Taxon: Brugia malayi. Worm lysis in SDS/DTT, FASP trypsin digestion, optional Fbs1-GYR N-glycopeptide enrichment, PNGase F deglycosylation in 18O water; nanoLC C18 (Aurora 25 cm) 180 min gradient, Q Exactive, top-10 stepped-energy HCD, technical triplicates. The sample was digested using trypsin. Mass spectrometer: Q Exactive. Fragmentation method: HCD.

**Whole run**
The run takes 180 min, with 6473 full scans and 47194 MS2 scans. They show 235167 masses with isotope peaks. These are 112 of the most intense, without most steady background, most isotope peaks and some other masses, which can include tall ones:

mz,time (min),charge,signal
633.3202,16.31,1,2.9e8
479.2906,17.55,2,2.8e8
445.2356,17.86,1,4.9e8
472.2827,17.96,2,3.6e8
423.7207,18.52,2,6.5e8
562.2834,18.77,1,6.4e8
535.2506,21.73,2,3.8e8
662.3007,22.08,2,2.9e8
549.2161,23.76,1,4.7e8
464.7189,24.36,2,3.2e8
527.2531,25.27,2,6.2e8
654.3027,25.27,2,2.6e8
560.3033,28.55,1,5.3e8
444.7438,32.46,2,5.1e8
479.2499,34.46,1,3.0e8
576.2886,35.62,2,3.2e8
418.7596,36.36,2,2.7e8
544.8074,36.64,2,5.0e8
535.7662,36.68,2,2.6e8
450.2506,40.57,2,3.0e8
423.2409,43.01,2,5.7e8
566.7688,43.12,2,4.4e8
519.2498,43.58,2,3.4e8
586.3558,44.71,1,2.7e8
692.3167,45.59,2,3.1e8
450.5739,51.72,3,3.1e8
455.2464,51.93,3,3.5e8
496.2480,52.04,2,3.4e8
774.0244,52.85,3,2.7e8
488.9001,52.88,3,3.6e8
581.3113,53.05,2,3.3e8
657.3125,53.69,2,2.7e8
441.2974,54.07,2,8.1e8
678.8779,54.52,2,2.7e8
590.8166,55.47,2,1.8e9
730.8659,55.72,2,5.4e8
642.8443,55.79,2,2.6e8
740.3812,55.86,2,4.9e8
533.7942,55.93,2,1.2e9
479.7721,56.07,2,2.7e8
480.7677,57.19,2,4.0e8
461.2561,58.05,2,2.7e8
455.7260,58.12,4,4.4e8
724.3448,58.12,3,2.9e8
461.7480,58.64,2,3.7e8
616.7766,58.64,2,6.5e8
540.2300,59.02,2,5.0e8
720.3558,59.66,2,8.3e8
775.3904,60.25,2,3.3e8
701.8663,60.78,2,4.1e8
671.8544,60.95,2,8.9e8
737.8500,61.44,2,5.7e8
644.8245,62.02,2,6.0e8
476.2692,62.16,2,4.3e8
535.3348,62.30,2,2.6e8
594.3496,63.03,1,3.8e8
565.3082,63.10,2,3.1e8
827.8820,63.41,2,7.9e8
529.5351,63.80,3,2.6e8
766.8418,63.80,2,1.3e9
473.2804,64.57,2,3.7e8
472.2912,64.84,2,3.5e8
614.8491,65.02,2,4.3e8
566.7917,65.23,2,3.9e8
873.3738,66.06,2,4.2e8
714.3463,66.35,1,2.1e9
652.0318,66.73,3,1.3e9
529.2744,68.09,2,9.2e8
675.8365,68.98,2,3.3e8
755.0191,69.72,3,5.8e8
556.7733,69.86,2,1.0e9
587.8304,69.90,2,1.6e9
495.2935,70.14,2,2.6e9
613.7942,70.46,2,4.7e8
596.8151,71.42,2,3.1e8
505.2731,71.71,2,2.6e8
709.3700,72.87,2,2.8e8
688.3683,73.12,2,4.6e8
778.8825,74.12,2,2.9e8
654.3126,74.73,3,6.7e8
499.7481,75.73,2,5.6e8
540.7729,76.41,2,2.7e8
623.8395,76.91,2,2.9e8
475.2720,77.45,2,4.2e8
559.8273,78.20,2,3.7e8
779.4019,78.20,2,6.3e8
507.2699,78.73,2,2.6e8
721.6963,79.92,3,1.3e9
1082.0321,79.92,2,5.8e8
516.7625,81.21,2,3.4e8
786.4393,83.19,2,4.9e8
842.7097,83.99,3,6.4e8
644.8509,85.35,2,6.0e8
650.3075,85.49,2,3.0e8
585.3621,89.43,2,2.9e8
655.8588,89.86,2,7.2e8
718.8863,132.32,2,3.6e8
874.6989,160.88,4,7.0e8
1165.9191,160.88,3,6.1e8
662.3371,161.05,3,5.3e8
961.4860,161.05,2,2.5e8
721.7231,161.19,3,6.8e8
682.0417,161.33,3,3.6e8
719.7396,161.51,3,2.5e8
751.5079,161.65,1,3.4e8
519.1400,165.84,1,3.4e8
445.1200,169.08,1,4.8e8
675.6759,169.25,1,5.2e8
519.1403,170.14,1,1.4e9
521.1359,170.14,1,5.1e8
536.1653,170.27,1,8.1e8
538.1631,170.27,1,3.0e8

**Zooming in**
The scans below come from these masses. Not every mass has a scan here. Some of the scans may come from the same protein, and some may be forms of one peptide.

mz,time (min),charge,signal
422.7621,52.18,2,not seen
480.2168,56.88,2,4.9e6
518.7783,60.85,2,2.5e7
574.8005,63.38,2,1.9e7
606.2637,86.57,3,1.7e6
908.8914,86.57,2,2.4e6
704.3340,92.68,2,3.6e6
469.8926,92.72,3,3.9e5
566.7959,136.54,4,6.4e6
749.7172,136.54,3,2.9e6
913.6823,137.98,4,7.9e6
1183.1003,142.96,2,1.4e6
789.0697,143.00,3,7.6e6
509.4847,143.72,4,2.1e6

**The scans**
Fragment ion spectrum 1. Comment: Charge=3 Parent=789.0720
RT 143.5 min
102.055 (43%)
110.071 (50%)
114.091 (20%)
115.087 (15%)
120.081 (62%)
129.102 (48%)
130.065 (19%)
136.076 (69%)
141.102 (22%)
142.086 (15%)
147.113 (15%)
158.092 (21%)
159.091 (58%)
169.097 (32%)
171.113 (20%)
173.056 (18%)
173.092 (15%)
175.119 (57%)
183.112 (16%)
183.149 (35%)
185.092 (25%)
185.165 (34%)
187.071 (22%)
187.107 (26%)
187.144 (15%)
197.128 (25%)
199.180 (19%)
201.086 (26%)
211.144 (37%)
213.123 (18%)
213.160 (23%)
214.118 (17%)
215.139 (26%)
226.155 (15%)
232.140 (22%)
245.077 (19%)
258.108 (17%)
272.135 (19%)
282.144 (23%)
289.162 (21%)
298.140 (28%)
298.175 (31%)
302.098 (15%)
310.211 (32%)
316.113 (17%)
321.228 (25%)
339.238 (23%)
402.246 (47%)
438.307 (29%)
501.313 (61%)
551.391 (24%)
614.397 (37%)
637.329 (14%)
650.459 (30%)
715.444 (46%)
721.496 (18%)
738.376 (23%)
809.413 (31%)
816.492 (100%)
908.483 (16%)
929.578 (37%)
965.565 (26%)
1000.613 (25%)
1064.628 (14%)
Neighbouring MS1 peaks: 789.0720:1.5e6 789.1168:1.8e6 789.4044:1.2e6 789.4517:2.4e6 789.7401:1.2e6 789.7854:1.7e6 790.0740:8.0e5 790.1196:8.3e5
Fragment assignments: imm E 102.055, imm F 120.081, imm Y 136.076, y1-NH3 158.092, y1 175.119, y2 232.140, y5 637.329, y6 738.376, y7 809.413, y8 908.483
Possible sequences:
1) FDVNVTELPAEIEVATYIEGR 90%
Protein: RNA helicase (bma-hel-1, A0A0K0IYM5)

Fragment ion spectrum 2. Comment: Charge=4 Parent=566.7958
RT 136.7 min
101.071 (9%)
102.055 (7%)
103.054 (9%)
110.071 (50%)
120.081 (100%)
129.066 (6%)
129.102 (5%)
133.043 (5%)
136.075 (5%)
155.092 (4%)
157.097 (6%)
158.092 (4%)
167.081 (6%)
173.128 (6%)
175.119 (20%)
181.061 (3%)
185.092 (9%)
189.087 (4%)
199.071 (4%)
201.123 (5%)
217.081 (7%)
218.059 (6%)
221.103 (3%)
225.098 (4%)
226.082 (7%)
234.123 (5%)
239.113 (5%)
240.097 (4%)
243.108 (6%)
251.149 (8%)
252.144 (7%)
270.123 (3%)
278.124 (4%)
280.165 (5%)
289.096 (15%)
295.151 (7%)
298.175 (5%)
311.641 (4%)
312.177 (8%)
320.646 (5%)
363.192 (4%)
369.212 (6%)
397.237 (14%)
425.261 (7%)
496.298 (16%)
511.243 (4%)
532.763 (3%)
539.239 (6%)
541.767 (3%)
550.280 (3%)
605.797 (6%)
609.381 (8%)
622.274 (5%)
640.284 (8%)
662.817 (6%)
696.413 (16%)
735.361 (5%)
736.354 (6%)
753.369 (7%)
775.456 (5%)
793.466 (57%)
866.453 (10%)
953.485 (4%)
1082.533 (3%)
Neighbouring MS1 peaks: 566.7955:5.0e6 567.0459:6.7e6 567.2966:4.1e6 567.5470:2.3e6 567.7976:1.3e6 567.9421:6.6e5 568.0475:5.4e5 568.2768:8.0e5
Fragment assignments: imm Q 101.071, imm E 102.055, imm H 110.071, imm F 120.081, int. GA 129.066, a1 133.043, int. PS-CO 157.097, y1-NH3 158.092, int. PS-H2O 167.081, int. LS-CO 173.128, y1 175.119, int. PS 185.092, int. SE-CO 189.087, int. SE-H2O 199.071, int. LS 201.123, int. SE 217.081, b2 218.059, int. HT-H2O 221.103, int. HT 239.113, int. QN 243.108, int. LH 251.149, b5++ 270.123, int. PSI-H2O 280.165, b3 289.096, y2-NH3 295.151, int. PSI 298.175, b6-H2O++ 311.641, y2 312.177, b6++ 320.646, int. PSIA 369.212, y7++ 397.237, y3 425.261, y4 496.298, a5 511.243, b10-H2O++ 532.763, b5 539.239, b10++ 541.767, b11++ 605.797, y5 609.381, b6-H2O 622.274, b6 640.284, b12++ 662.817, y6 696.413, b7-H2O 735.361, b13++ 736.354, b7 753.369, y7-H2O 775.456, y7 793.466, b8 866.453, b9 953.485, b10 1082.533
Possible sequences:
1) C[+57.0215]GALHTLLSEQNFPSIAIHR 99%
Protein: RNA helicase (bma-hel-1, A0A0K0IYM5)

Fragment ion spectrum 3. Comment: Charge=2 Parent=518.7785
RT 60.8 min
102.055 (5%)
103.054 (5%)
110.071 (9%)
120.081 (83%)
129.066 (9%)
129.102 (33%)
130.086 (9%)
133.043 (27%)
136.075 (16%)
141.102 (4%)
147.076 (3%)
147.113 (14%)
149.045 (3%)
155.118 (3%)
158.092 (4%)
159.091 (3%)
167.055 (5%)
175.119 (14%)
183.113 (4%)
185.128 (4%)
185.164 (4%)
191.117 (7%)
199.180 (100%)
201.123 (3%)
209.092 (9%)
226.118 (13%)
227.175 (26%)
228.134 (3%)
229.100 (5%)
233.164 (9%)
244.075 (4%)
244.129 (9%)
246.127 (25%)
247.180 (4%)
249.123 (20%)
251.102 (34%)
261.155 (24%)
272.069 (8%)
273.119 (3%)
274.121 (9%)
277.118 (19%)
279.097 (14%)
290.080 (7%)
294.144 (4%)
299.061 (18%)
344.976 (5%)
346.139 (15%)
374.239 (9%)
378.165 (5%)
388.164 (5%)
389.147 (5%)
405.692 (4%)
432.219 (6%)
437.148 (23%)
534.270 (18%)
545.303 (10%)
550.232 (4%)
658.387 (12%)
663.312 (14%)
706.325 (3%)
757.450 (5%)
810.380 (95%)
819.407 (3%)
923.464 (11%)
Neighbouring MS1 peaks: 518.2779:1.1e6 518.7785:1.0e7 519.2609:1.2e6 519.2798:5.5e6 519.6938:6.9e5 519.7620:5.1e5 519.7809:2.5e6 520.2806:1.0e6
Fragment assignments: imm E 102.055, imm F 120.081, y1-H2O 129.102, y1-NH3 130.086, imm C(cam) 133.043, y1 147.113, a2 199.180, b2 227.175, int. LN 228.134, y2-NH3 244.129, int. C[+57.0215]L-CO 246.127, int. FE-CO 249.123, y2 261.155, int. EC[+57.0215]-H2O 272.069, int. C[+57.0215]L 274.121, int. FE 277.118, int. EC[+57.0215] 290.080, b3 374.239, int. C[+57.0215]LN 388.164, y6++ 405.692, int. FEC[+57.0215] 437.148, y4 534.270, int. IFEC[+57.0215] 550.232, b5 663.312, y6 810.380, y7 923.464
Possible sequences:
1) IIFEC[+57.0215]LNK 99%
Protein: Complex I-49kD (Bm1_25145, A0A0K0JGT8)

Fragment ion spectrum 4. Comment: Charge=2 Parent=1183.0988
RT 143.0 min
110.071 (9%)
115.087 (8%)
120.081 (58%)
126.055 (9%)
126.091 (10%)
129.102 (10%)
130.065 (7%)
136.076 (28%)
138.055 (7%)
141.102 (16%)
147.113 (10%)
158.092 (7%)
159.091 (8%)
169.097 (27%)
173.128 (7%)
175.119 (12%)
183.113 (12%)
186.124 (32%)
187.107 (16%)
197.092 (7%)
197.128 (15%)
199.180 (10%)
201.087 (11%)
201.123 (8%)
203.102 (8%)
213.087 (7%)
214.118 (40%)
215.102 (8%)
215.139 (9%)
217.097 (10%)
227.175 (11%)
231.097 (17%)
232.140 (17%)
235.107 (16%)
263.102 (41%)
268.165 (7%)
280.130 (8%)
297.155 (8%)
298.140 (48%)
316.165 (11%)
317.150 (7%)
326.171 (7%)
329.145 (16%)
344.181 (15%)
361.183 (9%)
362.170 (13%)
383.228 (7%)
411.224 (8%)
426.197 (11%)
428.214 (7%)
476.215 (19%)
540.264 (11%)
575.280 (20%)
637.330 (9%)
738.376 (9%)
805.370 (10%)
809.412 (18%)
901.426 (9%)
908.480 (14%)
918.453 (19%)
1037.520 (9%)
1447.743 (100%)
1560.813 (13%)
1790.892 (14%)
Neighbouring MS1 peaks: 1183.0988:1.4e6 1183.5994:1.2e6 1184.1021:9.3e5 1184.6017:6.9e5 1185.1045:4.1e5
Same neutral mass as scan 1, at another charge and at about the same time. Recurring here: that scan's y1, y2, y5, y6, y7 and y8.
Fragment assignments: imm F 120.081, imm Y 136.076, int. PA-CO 141.102, y1-NH3 158.092, int. PA 169.097, int. VT-CO 173.128, y1 175.119, int. VT-H2O 183.113, int. VN-CO 186.124, int. DV-CO 187.107, int. AE 201.087, int. VT 201.123, int. TE-CO 203.102, int. TE-H2O 213.087, int. VN 214.118, int. DV 215.102, int. TE 231.097, y2 232.140, a2 235.107, b2 263.102, int. PAE-H2O 280.130, int. PAE 298.140, int. TEL-H2O 326.171, int. DVN 329.145, int. TEL 344.181, y3 361.183, b3 362.170, int. ELPA 411.224, int. DVNV 428.214, b4 476.215, int. PAEIE 540.264, b5 575.280, y5 637.330, y6 738.376, b7 805.370, y7 809.412, b8-NH3 901.426, y8 908.480, b8 918.453, y9 1037.520, y13 1447.743, y14 1560.813, y16 1790.892
Possible sequences:
1) FDVNVTELPAEIEVATYIEGR 99%
Protein: RNA helicase (bma-hel-1, A0A0K0IYM5)

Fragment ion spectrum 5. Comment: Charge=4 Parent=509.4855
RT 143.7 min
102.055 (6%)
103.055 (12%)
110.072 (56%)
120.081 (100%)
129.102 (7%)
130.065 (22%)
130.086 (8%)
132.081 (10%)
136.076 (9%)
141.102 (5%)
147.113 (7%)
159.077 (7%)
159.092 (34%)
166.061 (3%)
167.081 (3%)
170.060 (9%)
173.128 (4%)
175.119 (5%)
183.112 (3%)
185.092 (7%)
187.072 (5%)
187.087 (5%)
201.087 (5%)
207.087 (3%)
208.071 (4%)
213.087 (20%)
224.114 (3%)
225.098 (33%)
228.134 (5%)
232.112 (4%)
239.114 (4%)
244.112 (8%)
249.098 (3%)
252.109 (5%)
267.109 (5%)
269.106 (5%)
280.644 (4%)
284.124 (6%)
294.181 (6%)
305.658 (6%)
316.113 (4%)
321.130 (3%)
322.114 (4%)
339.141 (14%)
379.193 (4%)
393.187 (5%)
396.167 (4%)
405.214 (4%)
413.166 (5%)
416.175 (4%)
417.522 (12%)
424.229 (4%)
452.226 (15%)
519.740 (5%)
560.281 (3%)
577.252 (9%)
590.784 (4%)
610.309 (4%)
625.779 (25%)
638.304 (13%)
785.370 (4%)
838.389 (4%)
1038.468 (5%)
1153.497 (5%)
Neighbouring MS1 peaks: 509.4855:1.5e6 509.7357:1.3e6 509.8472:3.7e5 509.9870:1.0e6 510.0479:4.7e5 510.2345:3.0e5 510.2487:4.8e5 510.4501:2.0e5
Fragment assignments: imm E 102.055, imm H 110.072, imm F 120.081, y1-H2O 129.102, y1-NH3 130.086, y1 147.113, int. DA-CO 159.077, imm W 159.092, int. PD-CO 185.092, int. DA 187.072, int. AE 201.087, b2-H2O 207.087, int. PD 213.087, int. HN-CO 224.114, b2 225.098, int. NL 228.134, int. HE-CO 239.114, int. HE-H2O 249.098, int. HN 252.109, int. HE 267.109, int. MH 269.106, y4++ 280.644, int. PDA 284.124, y2 294.181, int. DAE 316.113, b3-H2O 321.130, b3-NH3 322.114, b3 339.141, b6++ 393.187, y3-H2O 405.214, int. PDAE 413.166, int. FMH 416.175, y10+++ 417.522, a4 424.229, b4 452.226, y8++ 519.740, y4 560.281, y9++ 577.252, a5 610.309, y10++ 625.779, b5 638.304, b6 785.370, y6 838.389, y8 1038.468, y9 1153.497
Possible sequences:
1) SHNLWFPDAEFMHEFK 99%
Protein: Complex I-49kD (Bm1_25145, A0A0K0JGT8)

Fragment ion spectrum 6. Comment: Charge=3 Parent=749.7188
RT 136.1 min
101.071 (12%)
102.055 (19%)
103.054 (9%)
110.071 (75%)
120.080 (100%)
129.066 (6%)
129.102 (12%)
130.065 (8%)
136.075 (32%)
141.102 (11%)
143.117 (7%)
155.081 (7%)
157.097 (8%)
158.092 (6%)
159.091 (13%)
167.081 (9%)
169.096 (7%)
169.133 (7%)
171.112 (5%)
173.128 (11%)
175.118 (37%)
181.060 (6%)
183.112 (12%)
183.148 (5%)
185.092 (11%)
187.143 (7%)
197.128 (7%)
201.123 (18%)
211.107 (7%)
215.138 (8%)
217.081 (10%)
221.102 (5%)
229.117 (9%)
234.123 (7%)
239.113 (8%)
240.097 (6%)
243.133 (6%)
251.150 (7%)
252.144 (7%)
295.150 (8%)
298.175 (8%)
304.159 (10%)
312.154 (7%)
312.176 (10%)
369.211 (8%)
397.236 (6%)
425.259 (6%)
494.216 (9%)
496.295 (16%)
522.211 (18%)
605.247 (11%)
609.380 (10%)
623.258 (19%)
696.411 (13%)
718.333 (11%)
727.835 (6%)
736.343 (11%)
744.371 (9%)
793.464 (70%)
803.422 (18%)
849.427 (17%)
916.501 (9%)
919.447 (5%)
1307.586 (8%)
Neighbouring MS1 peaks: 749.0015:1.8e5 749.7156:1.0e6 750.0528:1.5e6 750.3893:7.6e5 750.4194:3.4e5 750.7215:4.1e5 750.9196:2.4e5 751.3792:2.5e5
Compared with scan 2, this peptide measures about 17.02 Da lighter. Shared peaks include that scan's y1, y2, y3, y4, y5, y6, y7 and y7++. Shifted by that mass, divided by the ion's charge: scan 2's b5 to 522.211, b6 to 623.258, b7 to 736.343, b8 to 849.427, b13++ to 727.835.
Fragment assignments: imm Q 101.071, imm E 102.055, imm H 110.071, imm F 120.080, int. GA 129.066, int. PS-CO 157.097, y1-NH3 158.092, int. PS-H2O 167.081, int. LS-CO 173.128, y1 175.118, int. LS-H2O 183.112, int. PS 185.092, int. TL-CO 187.143, int. TL-H2O 197.128, int. LS 201.123, int. TL 215.138, int. SE 217.081, int. HT-H2O 221.102, int. HT 239.113, int. LH 251.150, y2-NH3 295.150, int. PSI 298.175, y2 312.176, int. PSIA 369.211, y7++ 397.236, y3 425.259, a5 494.216, y4 496.295, b5 522.211, b6-H2O 605.247, y5 609.380, b6 623.258, y6 696.411, b7-H2O 718.333, b13++ 727.835, b7 736.343, y7 793.464, b8 849.427, b12 1307.586
Possible sequences:
1) C[+39.9949]GALHTLLSEQNFPSIAIHR 70%
Protein: RNA helicase (bma-hel-1, A0A0K0IYM5), if the peptide is right

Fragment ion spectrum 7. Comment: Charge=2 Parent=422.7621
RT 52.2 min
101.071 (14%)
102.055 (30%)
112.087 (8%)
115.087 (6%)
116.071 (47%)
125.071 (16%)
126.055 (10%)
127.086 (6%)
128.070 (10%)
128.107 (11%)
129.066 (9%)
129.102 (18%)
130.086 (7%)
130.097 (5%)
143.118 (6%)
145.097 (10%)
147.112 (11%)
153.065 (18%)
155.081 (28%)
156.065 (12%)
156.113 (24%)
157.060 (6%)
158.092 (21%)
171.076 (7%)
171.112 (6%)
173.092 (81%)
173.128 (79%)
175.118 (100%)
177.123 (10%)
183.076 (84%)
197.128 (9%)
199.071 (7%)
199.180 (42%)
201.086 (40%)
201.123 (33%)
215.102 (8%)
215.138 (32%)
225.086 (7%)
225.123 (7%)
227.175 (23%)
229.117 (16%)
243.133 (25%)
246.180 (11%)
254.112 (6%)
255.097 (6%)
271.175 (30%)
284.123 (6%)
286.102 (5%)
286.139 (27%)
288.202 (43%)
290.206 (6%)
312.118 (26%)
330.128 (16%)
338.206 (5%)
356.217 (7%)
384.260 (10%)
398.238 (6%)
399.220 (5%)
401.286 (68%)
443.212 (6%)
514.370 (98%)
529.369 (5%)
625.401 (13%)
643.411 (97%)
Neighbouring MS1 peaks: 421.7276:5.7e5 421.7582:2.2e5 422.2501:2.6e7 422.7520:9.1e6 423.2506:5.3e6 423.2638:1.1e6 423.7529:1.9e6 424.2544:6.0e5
Fragment assignments: y1-H2O 129.102, y1-NH3 130.086, y1 147.112, a2 173.128, b2 201.123, y2 246.180, y5 529.369
Possible sequences:
1) TVDIGLVK 90%
Protein: Complex I-49kD (Bm1_25145, A0A0K0JGT8)

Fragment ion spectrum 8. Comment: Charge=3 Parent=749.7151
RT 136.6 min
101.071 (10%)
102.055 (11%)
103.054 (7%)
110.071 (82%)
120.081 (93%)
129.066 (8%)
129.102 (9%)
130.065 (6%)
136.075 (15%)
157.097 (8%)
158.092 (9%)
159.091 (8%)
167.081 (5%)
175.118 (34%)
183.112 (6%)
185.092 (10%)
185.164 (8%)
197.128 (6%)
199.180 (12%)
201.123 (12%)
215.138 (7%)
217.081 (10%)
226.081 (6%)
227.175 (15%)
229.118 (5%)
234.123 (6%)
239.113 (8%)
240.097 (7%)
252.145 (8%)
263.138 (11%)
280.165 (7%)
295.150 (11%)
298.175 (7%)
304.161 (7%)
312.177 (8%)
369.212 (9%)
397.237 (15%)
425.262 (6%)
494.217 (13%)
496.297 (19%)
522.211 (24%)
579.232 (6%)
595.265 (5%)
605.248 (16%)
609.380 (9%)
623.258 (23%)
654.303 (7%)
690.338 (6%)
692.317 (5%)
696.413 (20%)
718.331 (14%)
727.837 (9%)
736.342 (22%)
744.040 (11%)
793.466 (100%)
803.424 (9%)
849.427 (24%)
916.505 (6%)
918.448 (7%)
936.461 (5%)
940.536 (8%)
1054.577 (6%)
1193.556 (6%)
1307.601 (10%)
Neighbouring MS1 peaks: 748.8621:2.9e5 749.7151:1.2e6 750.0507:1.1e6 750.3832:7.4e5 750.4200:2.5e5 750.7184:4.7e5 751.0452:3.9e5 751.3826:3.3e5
Compared with scan 2, the neutral mass is about 17.03 Da lighter. Shared peaks include scan 2's y1, y2, y3, y4, y5, y6, y7 and y7++. Moved by the same mass: scan 2's b5 to 522.211, b6 to 623.258, b7 to 736.342, b8 to 849.427, b9 to 936.461.
Fragment assignments: imm Q 101.071, imm E 102.055, imm H 110.071, imm F 120.081, int. GA 129.066, int. PS-CO 157.097, y1-NH3 158.092, int. PS-H2O 167.081, y1 175.118, int. LS-H2O 183.112, int. PS 185.092, int. TL-H2O 197.128, int. LL-CO 199.180, int. LS 201.123, int. TL 215.138, int. SE 217.081, int. LL 227.175, int. HT 239.113, int. PSI-H2O 280.165, y2-NH3 295.150, int. PSI 298.175, y2 312.177, int. PSIA 369.212, y7++ 397.237, y3 425.262, a5 494.217, y4 496.297, b5 522.211, a6 595.265, b6-H2O 605.248, y5 609.380, b6 623.258, b12++ 654.303, y6 696.413, b7-H2O 718.331, b13++ 727.837, b7 736.342, p-NH3+++ 744.040, y7 793.466, b8 849.427, b9-H2O 918.448, b9 936.461, y8 940.536, y9 1054.577, b11 1193.556, b12 1307.601
Possible sequences:
1) C[+39.9949]GALHTLLSEQNFPSIAIHR 70%
Protein: RNA helicase (bma-hel-1, A0A0K0IYM5), if the peptide is right

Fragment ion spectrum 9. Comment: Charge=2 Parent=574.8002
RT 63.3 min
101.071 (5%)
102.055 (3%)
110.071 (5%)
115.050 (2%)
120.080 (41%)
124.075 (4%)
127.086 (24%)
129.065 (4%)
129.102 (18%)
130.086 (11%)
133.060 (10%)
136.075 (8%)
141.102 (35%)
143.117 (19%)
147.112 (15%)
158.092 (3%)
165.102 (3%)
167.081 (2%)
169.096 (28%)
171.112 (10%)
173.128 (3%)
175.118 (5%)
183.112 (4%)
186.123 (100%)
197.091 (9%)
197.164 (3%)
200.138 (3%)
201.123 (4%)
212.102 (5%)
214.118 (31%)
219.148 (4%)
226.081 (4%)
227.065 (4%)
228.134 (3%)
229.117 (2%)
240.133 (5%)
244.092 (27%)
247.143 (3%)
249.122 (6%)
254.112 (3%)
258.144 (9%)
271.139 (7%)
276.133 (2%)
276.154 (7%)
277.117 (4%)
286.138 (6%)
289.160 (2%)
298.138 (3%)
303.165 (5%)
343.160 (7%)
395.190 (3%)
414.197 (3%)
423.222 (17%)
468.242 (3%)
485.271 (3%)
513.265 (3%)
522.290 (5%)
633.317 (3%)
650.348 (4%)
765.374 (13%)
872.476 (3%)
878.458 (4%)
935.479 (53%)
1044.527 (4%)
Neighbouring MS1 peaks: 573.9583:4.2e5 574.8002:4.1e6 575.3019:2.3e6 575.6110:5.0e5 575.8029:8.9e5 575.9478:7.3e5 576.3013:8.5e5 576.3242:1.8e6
Fragment assignments: imm Q 101.071, imm E 102.055, imm F 120.080, y1-H2O 129.102, y1-NH3 130.086, int. GI-CO 143.117, y1 147.112, int. GI 171.112, a2 186.123, b2-NH3 197.091, int. QV-CO 200.138, int. ID-CO 201.123, b2 214.118, int. VF-CO 219.148, int. QV 228.134, int. ID 229.117, int. DQ 244.092, int. VF 247.143, int. FE-CO 249.122, b3-NH3 254.112, y2-H2O 258.144, b3 271.139, y2 276.154, int. FE 277.117, int. GID 286.138, int. DQV 343.160, int. GIDQ 414.197, y3 423.222, y8++ 468.242, y4 522.290, y5-NH3 633.317, y5 650.348, y6 765.374, y7 878.458, y8 935.479
Possible sequences:
1) NVGIDQVFEK 99%
Protein: Complex I-49kD (Bm1_25145, A0A0K0JGT8)

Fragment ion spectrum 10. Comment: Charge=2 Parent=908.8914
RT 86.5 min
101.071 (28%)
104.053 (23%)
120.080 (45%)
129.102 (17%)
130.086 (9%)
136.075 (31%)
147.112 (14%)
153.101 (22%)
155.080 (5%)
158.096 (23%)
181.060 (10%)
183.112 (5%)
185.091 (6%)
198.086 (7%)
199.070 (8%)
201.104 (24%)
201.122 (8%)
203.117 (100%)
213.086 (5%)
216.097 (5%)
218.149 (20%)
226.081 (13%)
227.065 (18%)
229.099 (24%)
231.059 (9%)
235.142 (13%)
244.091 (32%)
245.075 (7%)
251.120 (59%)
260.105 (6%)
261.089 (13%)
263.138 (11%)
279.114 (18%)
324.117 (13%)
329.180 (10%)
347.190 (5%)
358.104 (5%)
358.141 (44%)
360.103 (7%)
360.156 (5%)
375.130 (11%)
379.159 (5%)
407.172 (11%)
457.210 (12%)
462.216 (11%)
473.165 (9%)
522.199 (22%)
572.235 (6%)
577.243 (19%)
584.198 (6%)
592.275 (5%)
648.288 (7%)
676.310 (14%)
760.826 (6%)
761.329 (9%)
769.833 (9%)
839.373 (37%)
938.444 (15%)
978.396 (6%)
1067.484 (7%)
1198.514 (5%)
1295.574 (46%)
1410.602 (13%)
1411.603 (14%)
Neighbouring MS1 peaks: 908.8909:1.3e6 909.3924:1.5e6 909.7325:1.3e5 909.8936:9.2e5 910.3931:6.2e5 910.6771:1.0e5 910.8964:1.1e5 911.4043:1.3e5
Fragment assignments: imm Q 101.071, imm M 104.053, imm F 120.080, y1-H2O 129.102, y1-NH3 130.086, imm Y 136.075, y1 147.112, int. DP-CO 185.091, int. PM-CO 201.104, y2-NH3 201.122, int. DP 213.086, int. QD-CO 216.097, y2 218.149, int. DE-H2O 227.065, int. PM 229.099, int. DD 231.059, int. VY-CO 235.142, int. QD 244.091, int. DE 245.075, a2 251.120, int. MQ 260.105, int. ME 261.089, int. VY 263.138, b2 279.114, y3-H2O 329.180, y3 347.190, int. PME 358.141, int. DDE 360.103, int. MEV 360.156, int. MQD 375.130, b3 407.172, int. PMEV 457.210, y4 462.216, int. DPME 473.165, b4 522.199, y5 577.243, y11++ 648.288, y6 676.310, y13-H2O++ 760.826, y13-H2O++ isotope 761.329, y13++ 769.833, y7 839.373, y8 938.444, b8 978.396, y9 1067.484, y10 1198.514, y11 1295.574, y12 1410.602, y12 isotope 1411.603
Possible sequences:
1) FMQDPMEVYVDDEAK 99%
Protein: RNA helicase (bma-hel-1, A0A0K0IYM5)

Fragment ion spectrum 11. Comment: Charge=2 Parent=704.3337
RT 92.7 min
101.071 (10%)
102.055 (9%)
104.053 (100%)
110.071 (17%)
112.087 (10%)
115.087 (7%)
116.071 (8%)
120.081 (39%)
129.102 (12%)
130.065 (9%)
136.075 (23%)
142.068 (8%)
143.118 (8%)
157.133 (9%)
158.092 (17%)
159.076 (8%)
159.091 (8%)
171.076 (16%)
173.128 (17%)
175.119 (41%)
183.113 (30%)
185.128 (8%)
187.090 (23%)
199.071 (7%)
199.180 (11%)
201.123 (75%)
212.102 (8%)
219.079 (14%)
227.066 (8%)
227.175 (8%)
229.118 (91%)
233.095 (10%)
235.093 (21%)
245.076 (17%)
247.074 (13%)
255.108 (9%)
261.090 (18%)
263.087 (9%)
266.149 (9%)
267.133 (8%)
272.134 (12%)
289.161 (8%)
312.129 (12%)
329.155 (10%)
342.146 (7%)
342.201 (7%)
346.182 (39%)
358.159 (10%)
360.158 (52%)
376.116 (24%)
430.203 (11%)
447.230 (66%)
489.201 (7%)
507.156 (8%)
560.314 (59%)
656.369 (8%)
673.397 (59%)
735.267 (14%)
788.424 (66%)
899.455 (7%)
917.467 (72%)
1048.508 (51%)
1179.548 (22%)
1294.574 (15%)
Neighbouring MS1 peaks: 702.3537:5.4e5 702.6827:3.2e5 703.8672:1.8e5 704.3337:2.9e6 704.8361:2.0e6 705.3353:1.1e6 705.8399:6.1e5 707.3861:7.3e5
Fragment assignments: imm E 102.055, imm M 104.053, imm R-NH3 112.087, y1-NH3 158.092, int. TG 159.076, y1 175.119, int. LL-CO 199.180, a2 201.123, int. DM-CO 219.079, int. ED-H2O 227.066, int. LL 227.175, b2 229.118, int. ME-CO 233.095, int. MM-CO 235.093, int. ED 245.076, int. DM 247.074, int. ME 261.090, int. MM 263.087, y2-NH3 272.134, y2 289.161, y3-NH3 329.155, b3-H2O 342.146, int. DLL 342.201, y3 346.182, int. EDL 358.159, b3 360.158, int. MED 376.116, y4-NH3 430.203, y4 447.230, int. MEDL 489.201, int. DMME 507.156, y5 560.314, y6-NH3 656.369, y6 673.397, b6 735.267, y7 788.424, y8-H2O 899.455, y8 917.467, y9 1048.508, y10 1179.548, y11 1294.574
Possible sequences:
1) LDMMEDLLTGNR 99%
Protein: Complex I-49kD (Bm1_25145, A0A0K0JGT8)

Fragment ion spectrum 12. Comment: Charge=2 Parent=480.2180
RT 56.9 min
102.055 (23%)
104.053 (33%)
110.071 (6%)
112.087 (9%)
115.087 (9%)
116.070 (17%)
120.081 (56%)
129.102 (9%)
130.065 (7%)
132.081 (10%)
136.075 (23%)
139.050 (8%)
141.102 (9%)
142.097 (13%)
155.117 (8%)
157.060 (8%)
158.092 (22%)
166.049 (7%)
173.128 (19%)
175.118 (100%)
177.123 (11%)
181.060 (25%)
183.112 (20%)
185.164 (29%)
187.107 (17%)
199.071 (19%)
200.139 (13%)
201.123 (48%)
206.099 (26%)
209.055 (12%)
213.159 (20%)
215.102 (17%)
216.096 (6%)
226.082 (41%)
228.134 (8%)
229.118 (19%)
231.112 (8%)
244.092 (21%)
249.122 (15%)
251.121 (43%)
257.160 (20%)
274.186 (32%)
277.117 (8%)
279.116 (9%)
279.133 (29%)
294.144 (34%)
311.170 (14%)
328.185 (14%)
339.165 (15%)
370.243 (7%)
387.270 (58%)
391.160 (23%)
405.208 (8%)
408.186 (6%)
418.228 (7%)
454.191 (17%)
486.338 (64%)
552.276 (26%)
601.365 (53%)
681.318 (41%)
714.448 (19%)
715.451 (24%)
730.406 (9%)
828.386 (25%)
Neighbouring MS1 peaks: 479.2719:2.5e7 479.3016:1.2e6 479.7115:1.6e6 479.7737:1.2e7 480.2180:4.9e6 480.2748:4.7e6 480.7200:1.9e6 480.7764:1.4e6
Fragment assignments: imm E 102.055, imm M 104.053, imm R-NH3 112.087, imm F 120.081, y1-NH3 158.092, y1 175.118, a2 251.121, b2 279.116, y3 405.208, y4 552.276, y5 681.318, y6 828.386
Possible sequences:
1) MFEFTER 99%
Protein: Complex I-49kD (Bm1_25145, A0A0K0JGT8)

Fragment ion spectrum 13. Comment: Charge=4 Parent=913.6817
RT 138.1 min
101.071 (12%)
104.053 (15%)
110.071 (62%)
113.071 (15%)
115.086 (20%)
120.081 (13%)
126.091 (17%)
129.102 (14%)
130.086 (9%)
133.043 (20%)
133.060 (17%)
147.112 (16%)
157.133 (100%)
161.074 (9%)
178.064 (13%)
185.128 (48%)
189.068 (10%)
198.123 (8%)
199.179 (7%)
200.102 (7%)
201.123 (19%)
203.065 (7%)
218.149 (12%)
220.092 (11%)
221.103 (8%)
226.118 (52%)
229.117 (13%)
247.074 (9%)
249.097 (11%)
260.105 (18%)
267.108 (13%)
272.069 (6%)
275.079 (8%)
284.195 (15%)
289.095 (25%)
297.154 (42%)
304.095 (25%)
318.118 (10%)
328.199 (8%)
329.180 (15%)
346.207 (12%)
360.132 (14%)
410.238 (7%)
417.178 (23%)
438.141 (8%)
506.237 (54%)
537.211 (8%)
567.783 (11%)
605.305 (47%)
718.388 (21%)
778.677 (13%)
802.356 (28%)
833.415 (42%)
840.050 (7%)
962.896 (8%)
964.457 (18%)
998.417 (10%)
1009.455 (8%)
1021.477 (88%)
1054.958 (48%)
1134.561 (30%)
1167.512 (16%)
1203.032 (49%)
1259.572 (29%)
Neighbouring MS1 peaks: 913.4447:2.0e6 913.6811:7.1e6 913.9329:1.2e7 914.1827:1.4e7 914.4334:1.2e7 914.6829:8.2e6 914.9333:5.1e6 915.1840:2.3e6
Fragment assignments: imm Q 101.071, imm M 104.053, imm H 110.071, imm F 120.081, y1-H2O 129.102, y1-NH3 130.086, imm C(cam) 133.043, y1 147.112, a2 157.133, int. GM-CO 161.074, b2 185.128, int. GM 189.068, int. PQ-CO 198.123, int. QA 200.102, y2-NH3 201.123, y2 218.149, int. PQ 226.118, int. EV 229.117, int. MD 247.074, int. EH-H2O 249.097, int. EH 267.108, b3 284.195, int. C[+57.0215]Q 289.095, int. PQA 297.154, int. GMD 304.095, y3-H2O 328.199, y3-NH3 329.180, y3 346.207, int. C[+57.0215]QA 360.132, int. IPQA 410.238, int. LGMD 417.178, y4 506.237, y10++ 567.783, y6 718.388, b20+++ 778.677, b21+++ 802.356, y7 833.415, b22+++ 840.050, y8 964.457, b17++ 998.417, y9 1021.477, b18++ 1054.958, y10 1134.561, b20++ 1167.512, b21++ 1203.032, b22++ 1259.572
Possible sequences:
1) AIVDC[+57.0215]GFEHPSEVQHEC[+57.0215]IPQAILGMDVLC[+57.0215]QAK 45%
2) AIVDC[+57.0215]GFEHPSEVQHEC[+57.0215]IPQAILGMDIVC[+57.0215]QAK 45%
Different peptides fit this precursor.

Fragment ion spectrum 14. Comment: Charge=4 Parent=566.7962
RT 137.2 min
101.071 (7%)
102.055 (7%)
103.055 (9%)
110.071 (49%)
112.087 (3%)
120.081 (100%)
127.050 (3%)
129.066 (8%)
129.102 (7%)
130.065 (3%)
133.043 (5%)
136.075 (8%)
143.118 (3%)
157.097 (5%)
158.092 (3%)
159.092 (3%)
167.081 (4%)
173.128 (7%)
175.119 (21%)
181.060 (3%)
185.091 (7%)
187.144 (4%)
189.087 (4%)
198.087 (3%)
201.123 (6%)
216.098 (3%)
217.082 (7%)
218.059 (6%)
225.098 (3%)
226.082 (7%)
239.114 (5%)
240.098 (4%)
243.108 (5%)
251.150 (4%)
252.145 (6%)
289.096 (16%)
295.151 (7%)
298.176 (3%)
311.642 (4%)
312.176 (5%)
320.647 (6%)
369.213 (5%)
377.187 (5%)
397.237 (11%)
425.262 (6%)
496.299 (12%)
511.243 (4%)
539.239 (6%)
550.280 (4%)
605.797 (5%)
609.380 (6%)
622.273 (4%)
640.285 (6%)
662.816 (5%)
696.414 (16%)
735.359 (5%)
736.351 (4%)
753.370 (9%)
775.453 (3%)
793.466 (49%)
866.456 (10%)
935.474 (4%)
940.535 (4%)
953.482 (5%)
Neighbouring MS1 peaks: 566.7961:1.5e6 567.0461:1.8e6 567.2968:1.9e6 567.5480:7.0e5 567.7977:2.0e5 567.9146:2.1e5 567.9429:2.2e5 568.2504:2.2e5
The same precursor as scan 2. The peaks in common include scan 2's y1, y2, y3, y4, y5, y6, y7 and y7++.
Fragment assignments: imm Q 101.071, imm E 102.055, imm H 110.071, imm R-NH3 112.087, imm F 120.081, int. GA 129.066, a1 133.043, int. PS-CO 157.097, y1-NH3 158.092, int. PS-H2O 167.081, int. LS-CO 173.128, y1 175.119, int. PS 185.091, int. SE-CO 189.087, int. LS 201.123, int. SE 217.082, b2 218.059, int. HT 239.114, int. QN 243.108, int. LH 251.150, b3 289.096, y2-NH3 295.151, int. PSI 298.176, b6-H2O++ 311.642, y2 312.176, b6++ 320.647, int. PSIA 369.213, b7++ 377.187, y7++ 397.237, y3 425.262, y4 496.299, a5 511.243, b5 539.239, b11++ 605.797, y5 609.380, b6-H2O 622.273, b6 640.285, b12++ 662.816, y6 696.414, b7-H2O 735.359, b13++ 736.351, b7 753.370, y7-H2O 775.453, y7 793.466, b8 866.456, b9-H2O 935.474, y8 940.535, b9 953.482
Possible sequences:
1) C[+57.0215]GALHTLLSEQNFPSIAIHR 99%
Protein: RNA helicase (bma-hel-1, A0A0K0IYM5)

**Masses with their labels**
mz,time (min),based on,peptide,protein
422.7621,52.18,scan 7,TVDIGLVK,Complex I-49kD (A0A0K0JGT8)
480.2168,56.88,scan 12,MFEFTER,Complex I-49kD (A0A0K0JGT8)
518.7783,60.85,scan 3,IIFEC[+57.0215]LNK,Complex I-49kD (A0A0K0JGT8)
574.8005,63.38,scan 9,NVGIDQVFEK,Complex I-49kD (A0A0K0JGT8)
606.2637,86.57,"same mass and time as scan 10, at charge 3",FMQDPMEVYVDDEAK,bma-hel-1
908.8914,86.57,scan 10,FMQDPMEVYVDDEAK,bma-hel-1
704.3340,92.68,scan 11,LDMMEDLLTGNR,Complex I-49kD (A0A0K0JGT8)
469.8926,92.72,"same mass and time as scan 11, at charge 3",LDMMEDLLTGNR,Complex I-49kD (A0A0K0JGT8)
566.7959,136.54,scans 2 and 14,C[+57.0215]GALHTLLSEQNFPSIAIHR,bma-hel-1
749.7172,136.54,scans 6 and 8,C[+39.9949]GALHTLLSEQNFPSIAIHR (uncertain),"bma-hel-1, if the peptide is right"
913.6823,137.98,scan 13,AIVDC[+57.0215]GFEHPSEVQHEC[+57.0215]IPQAILGMDVLC[+57.0215]QAK (only a guess),-
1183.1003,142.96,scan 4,FDVNVTELPAEIEVATYIEGR,bma-hel-1
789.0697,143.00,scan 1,FDVNVTELPAEIEVATYIEGR,bma-hel-1
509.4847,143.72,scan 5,SHNLWFPDAEFMHEFK,Complex I-49kD (A0A0K0JGT8)

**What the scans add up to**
- Scans 1, 2, 4, 10 and 14: 3 peptides of RNA helicase (bma-hel-1, A0A0K0IYM5). These scans cover residues 239-253, 297-316 and 404-424 of its 426 residues. Scans 6 and 8 may belong here too.
- Scans 3, 5, 7, 9, 11 and 12: 6 peptides of Complex I-49kD (Bm1_25145, A0A0K0JGT8). These scans cover residues 29-44, 63-72, 223-229, 268-279, 285-292 and 356-363 of its 476 residues.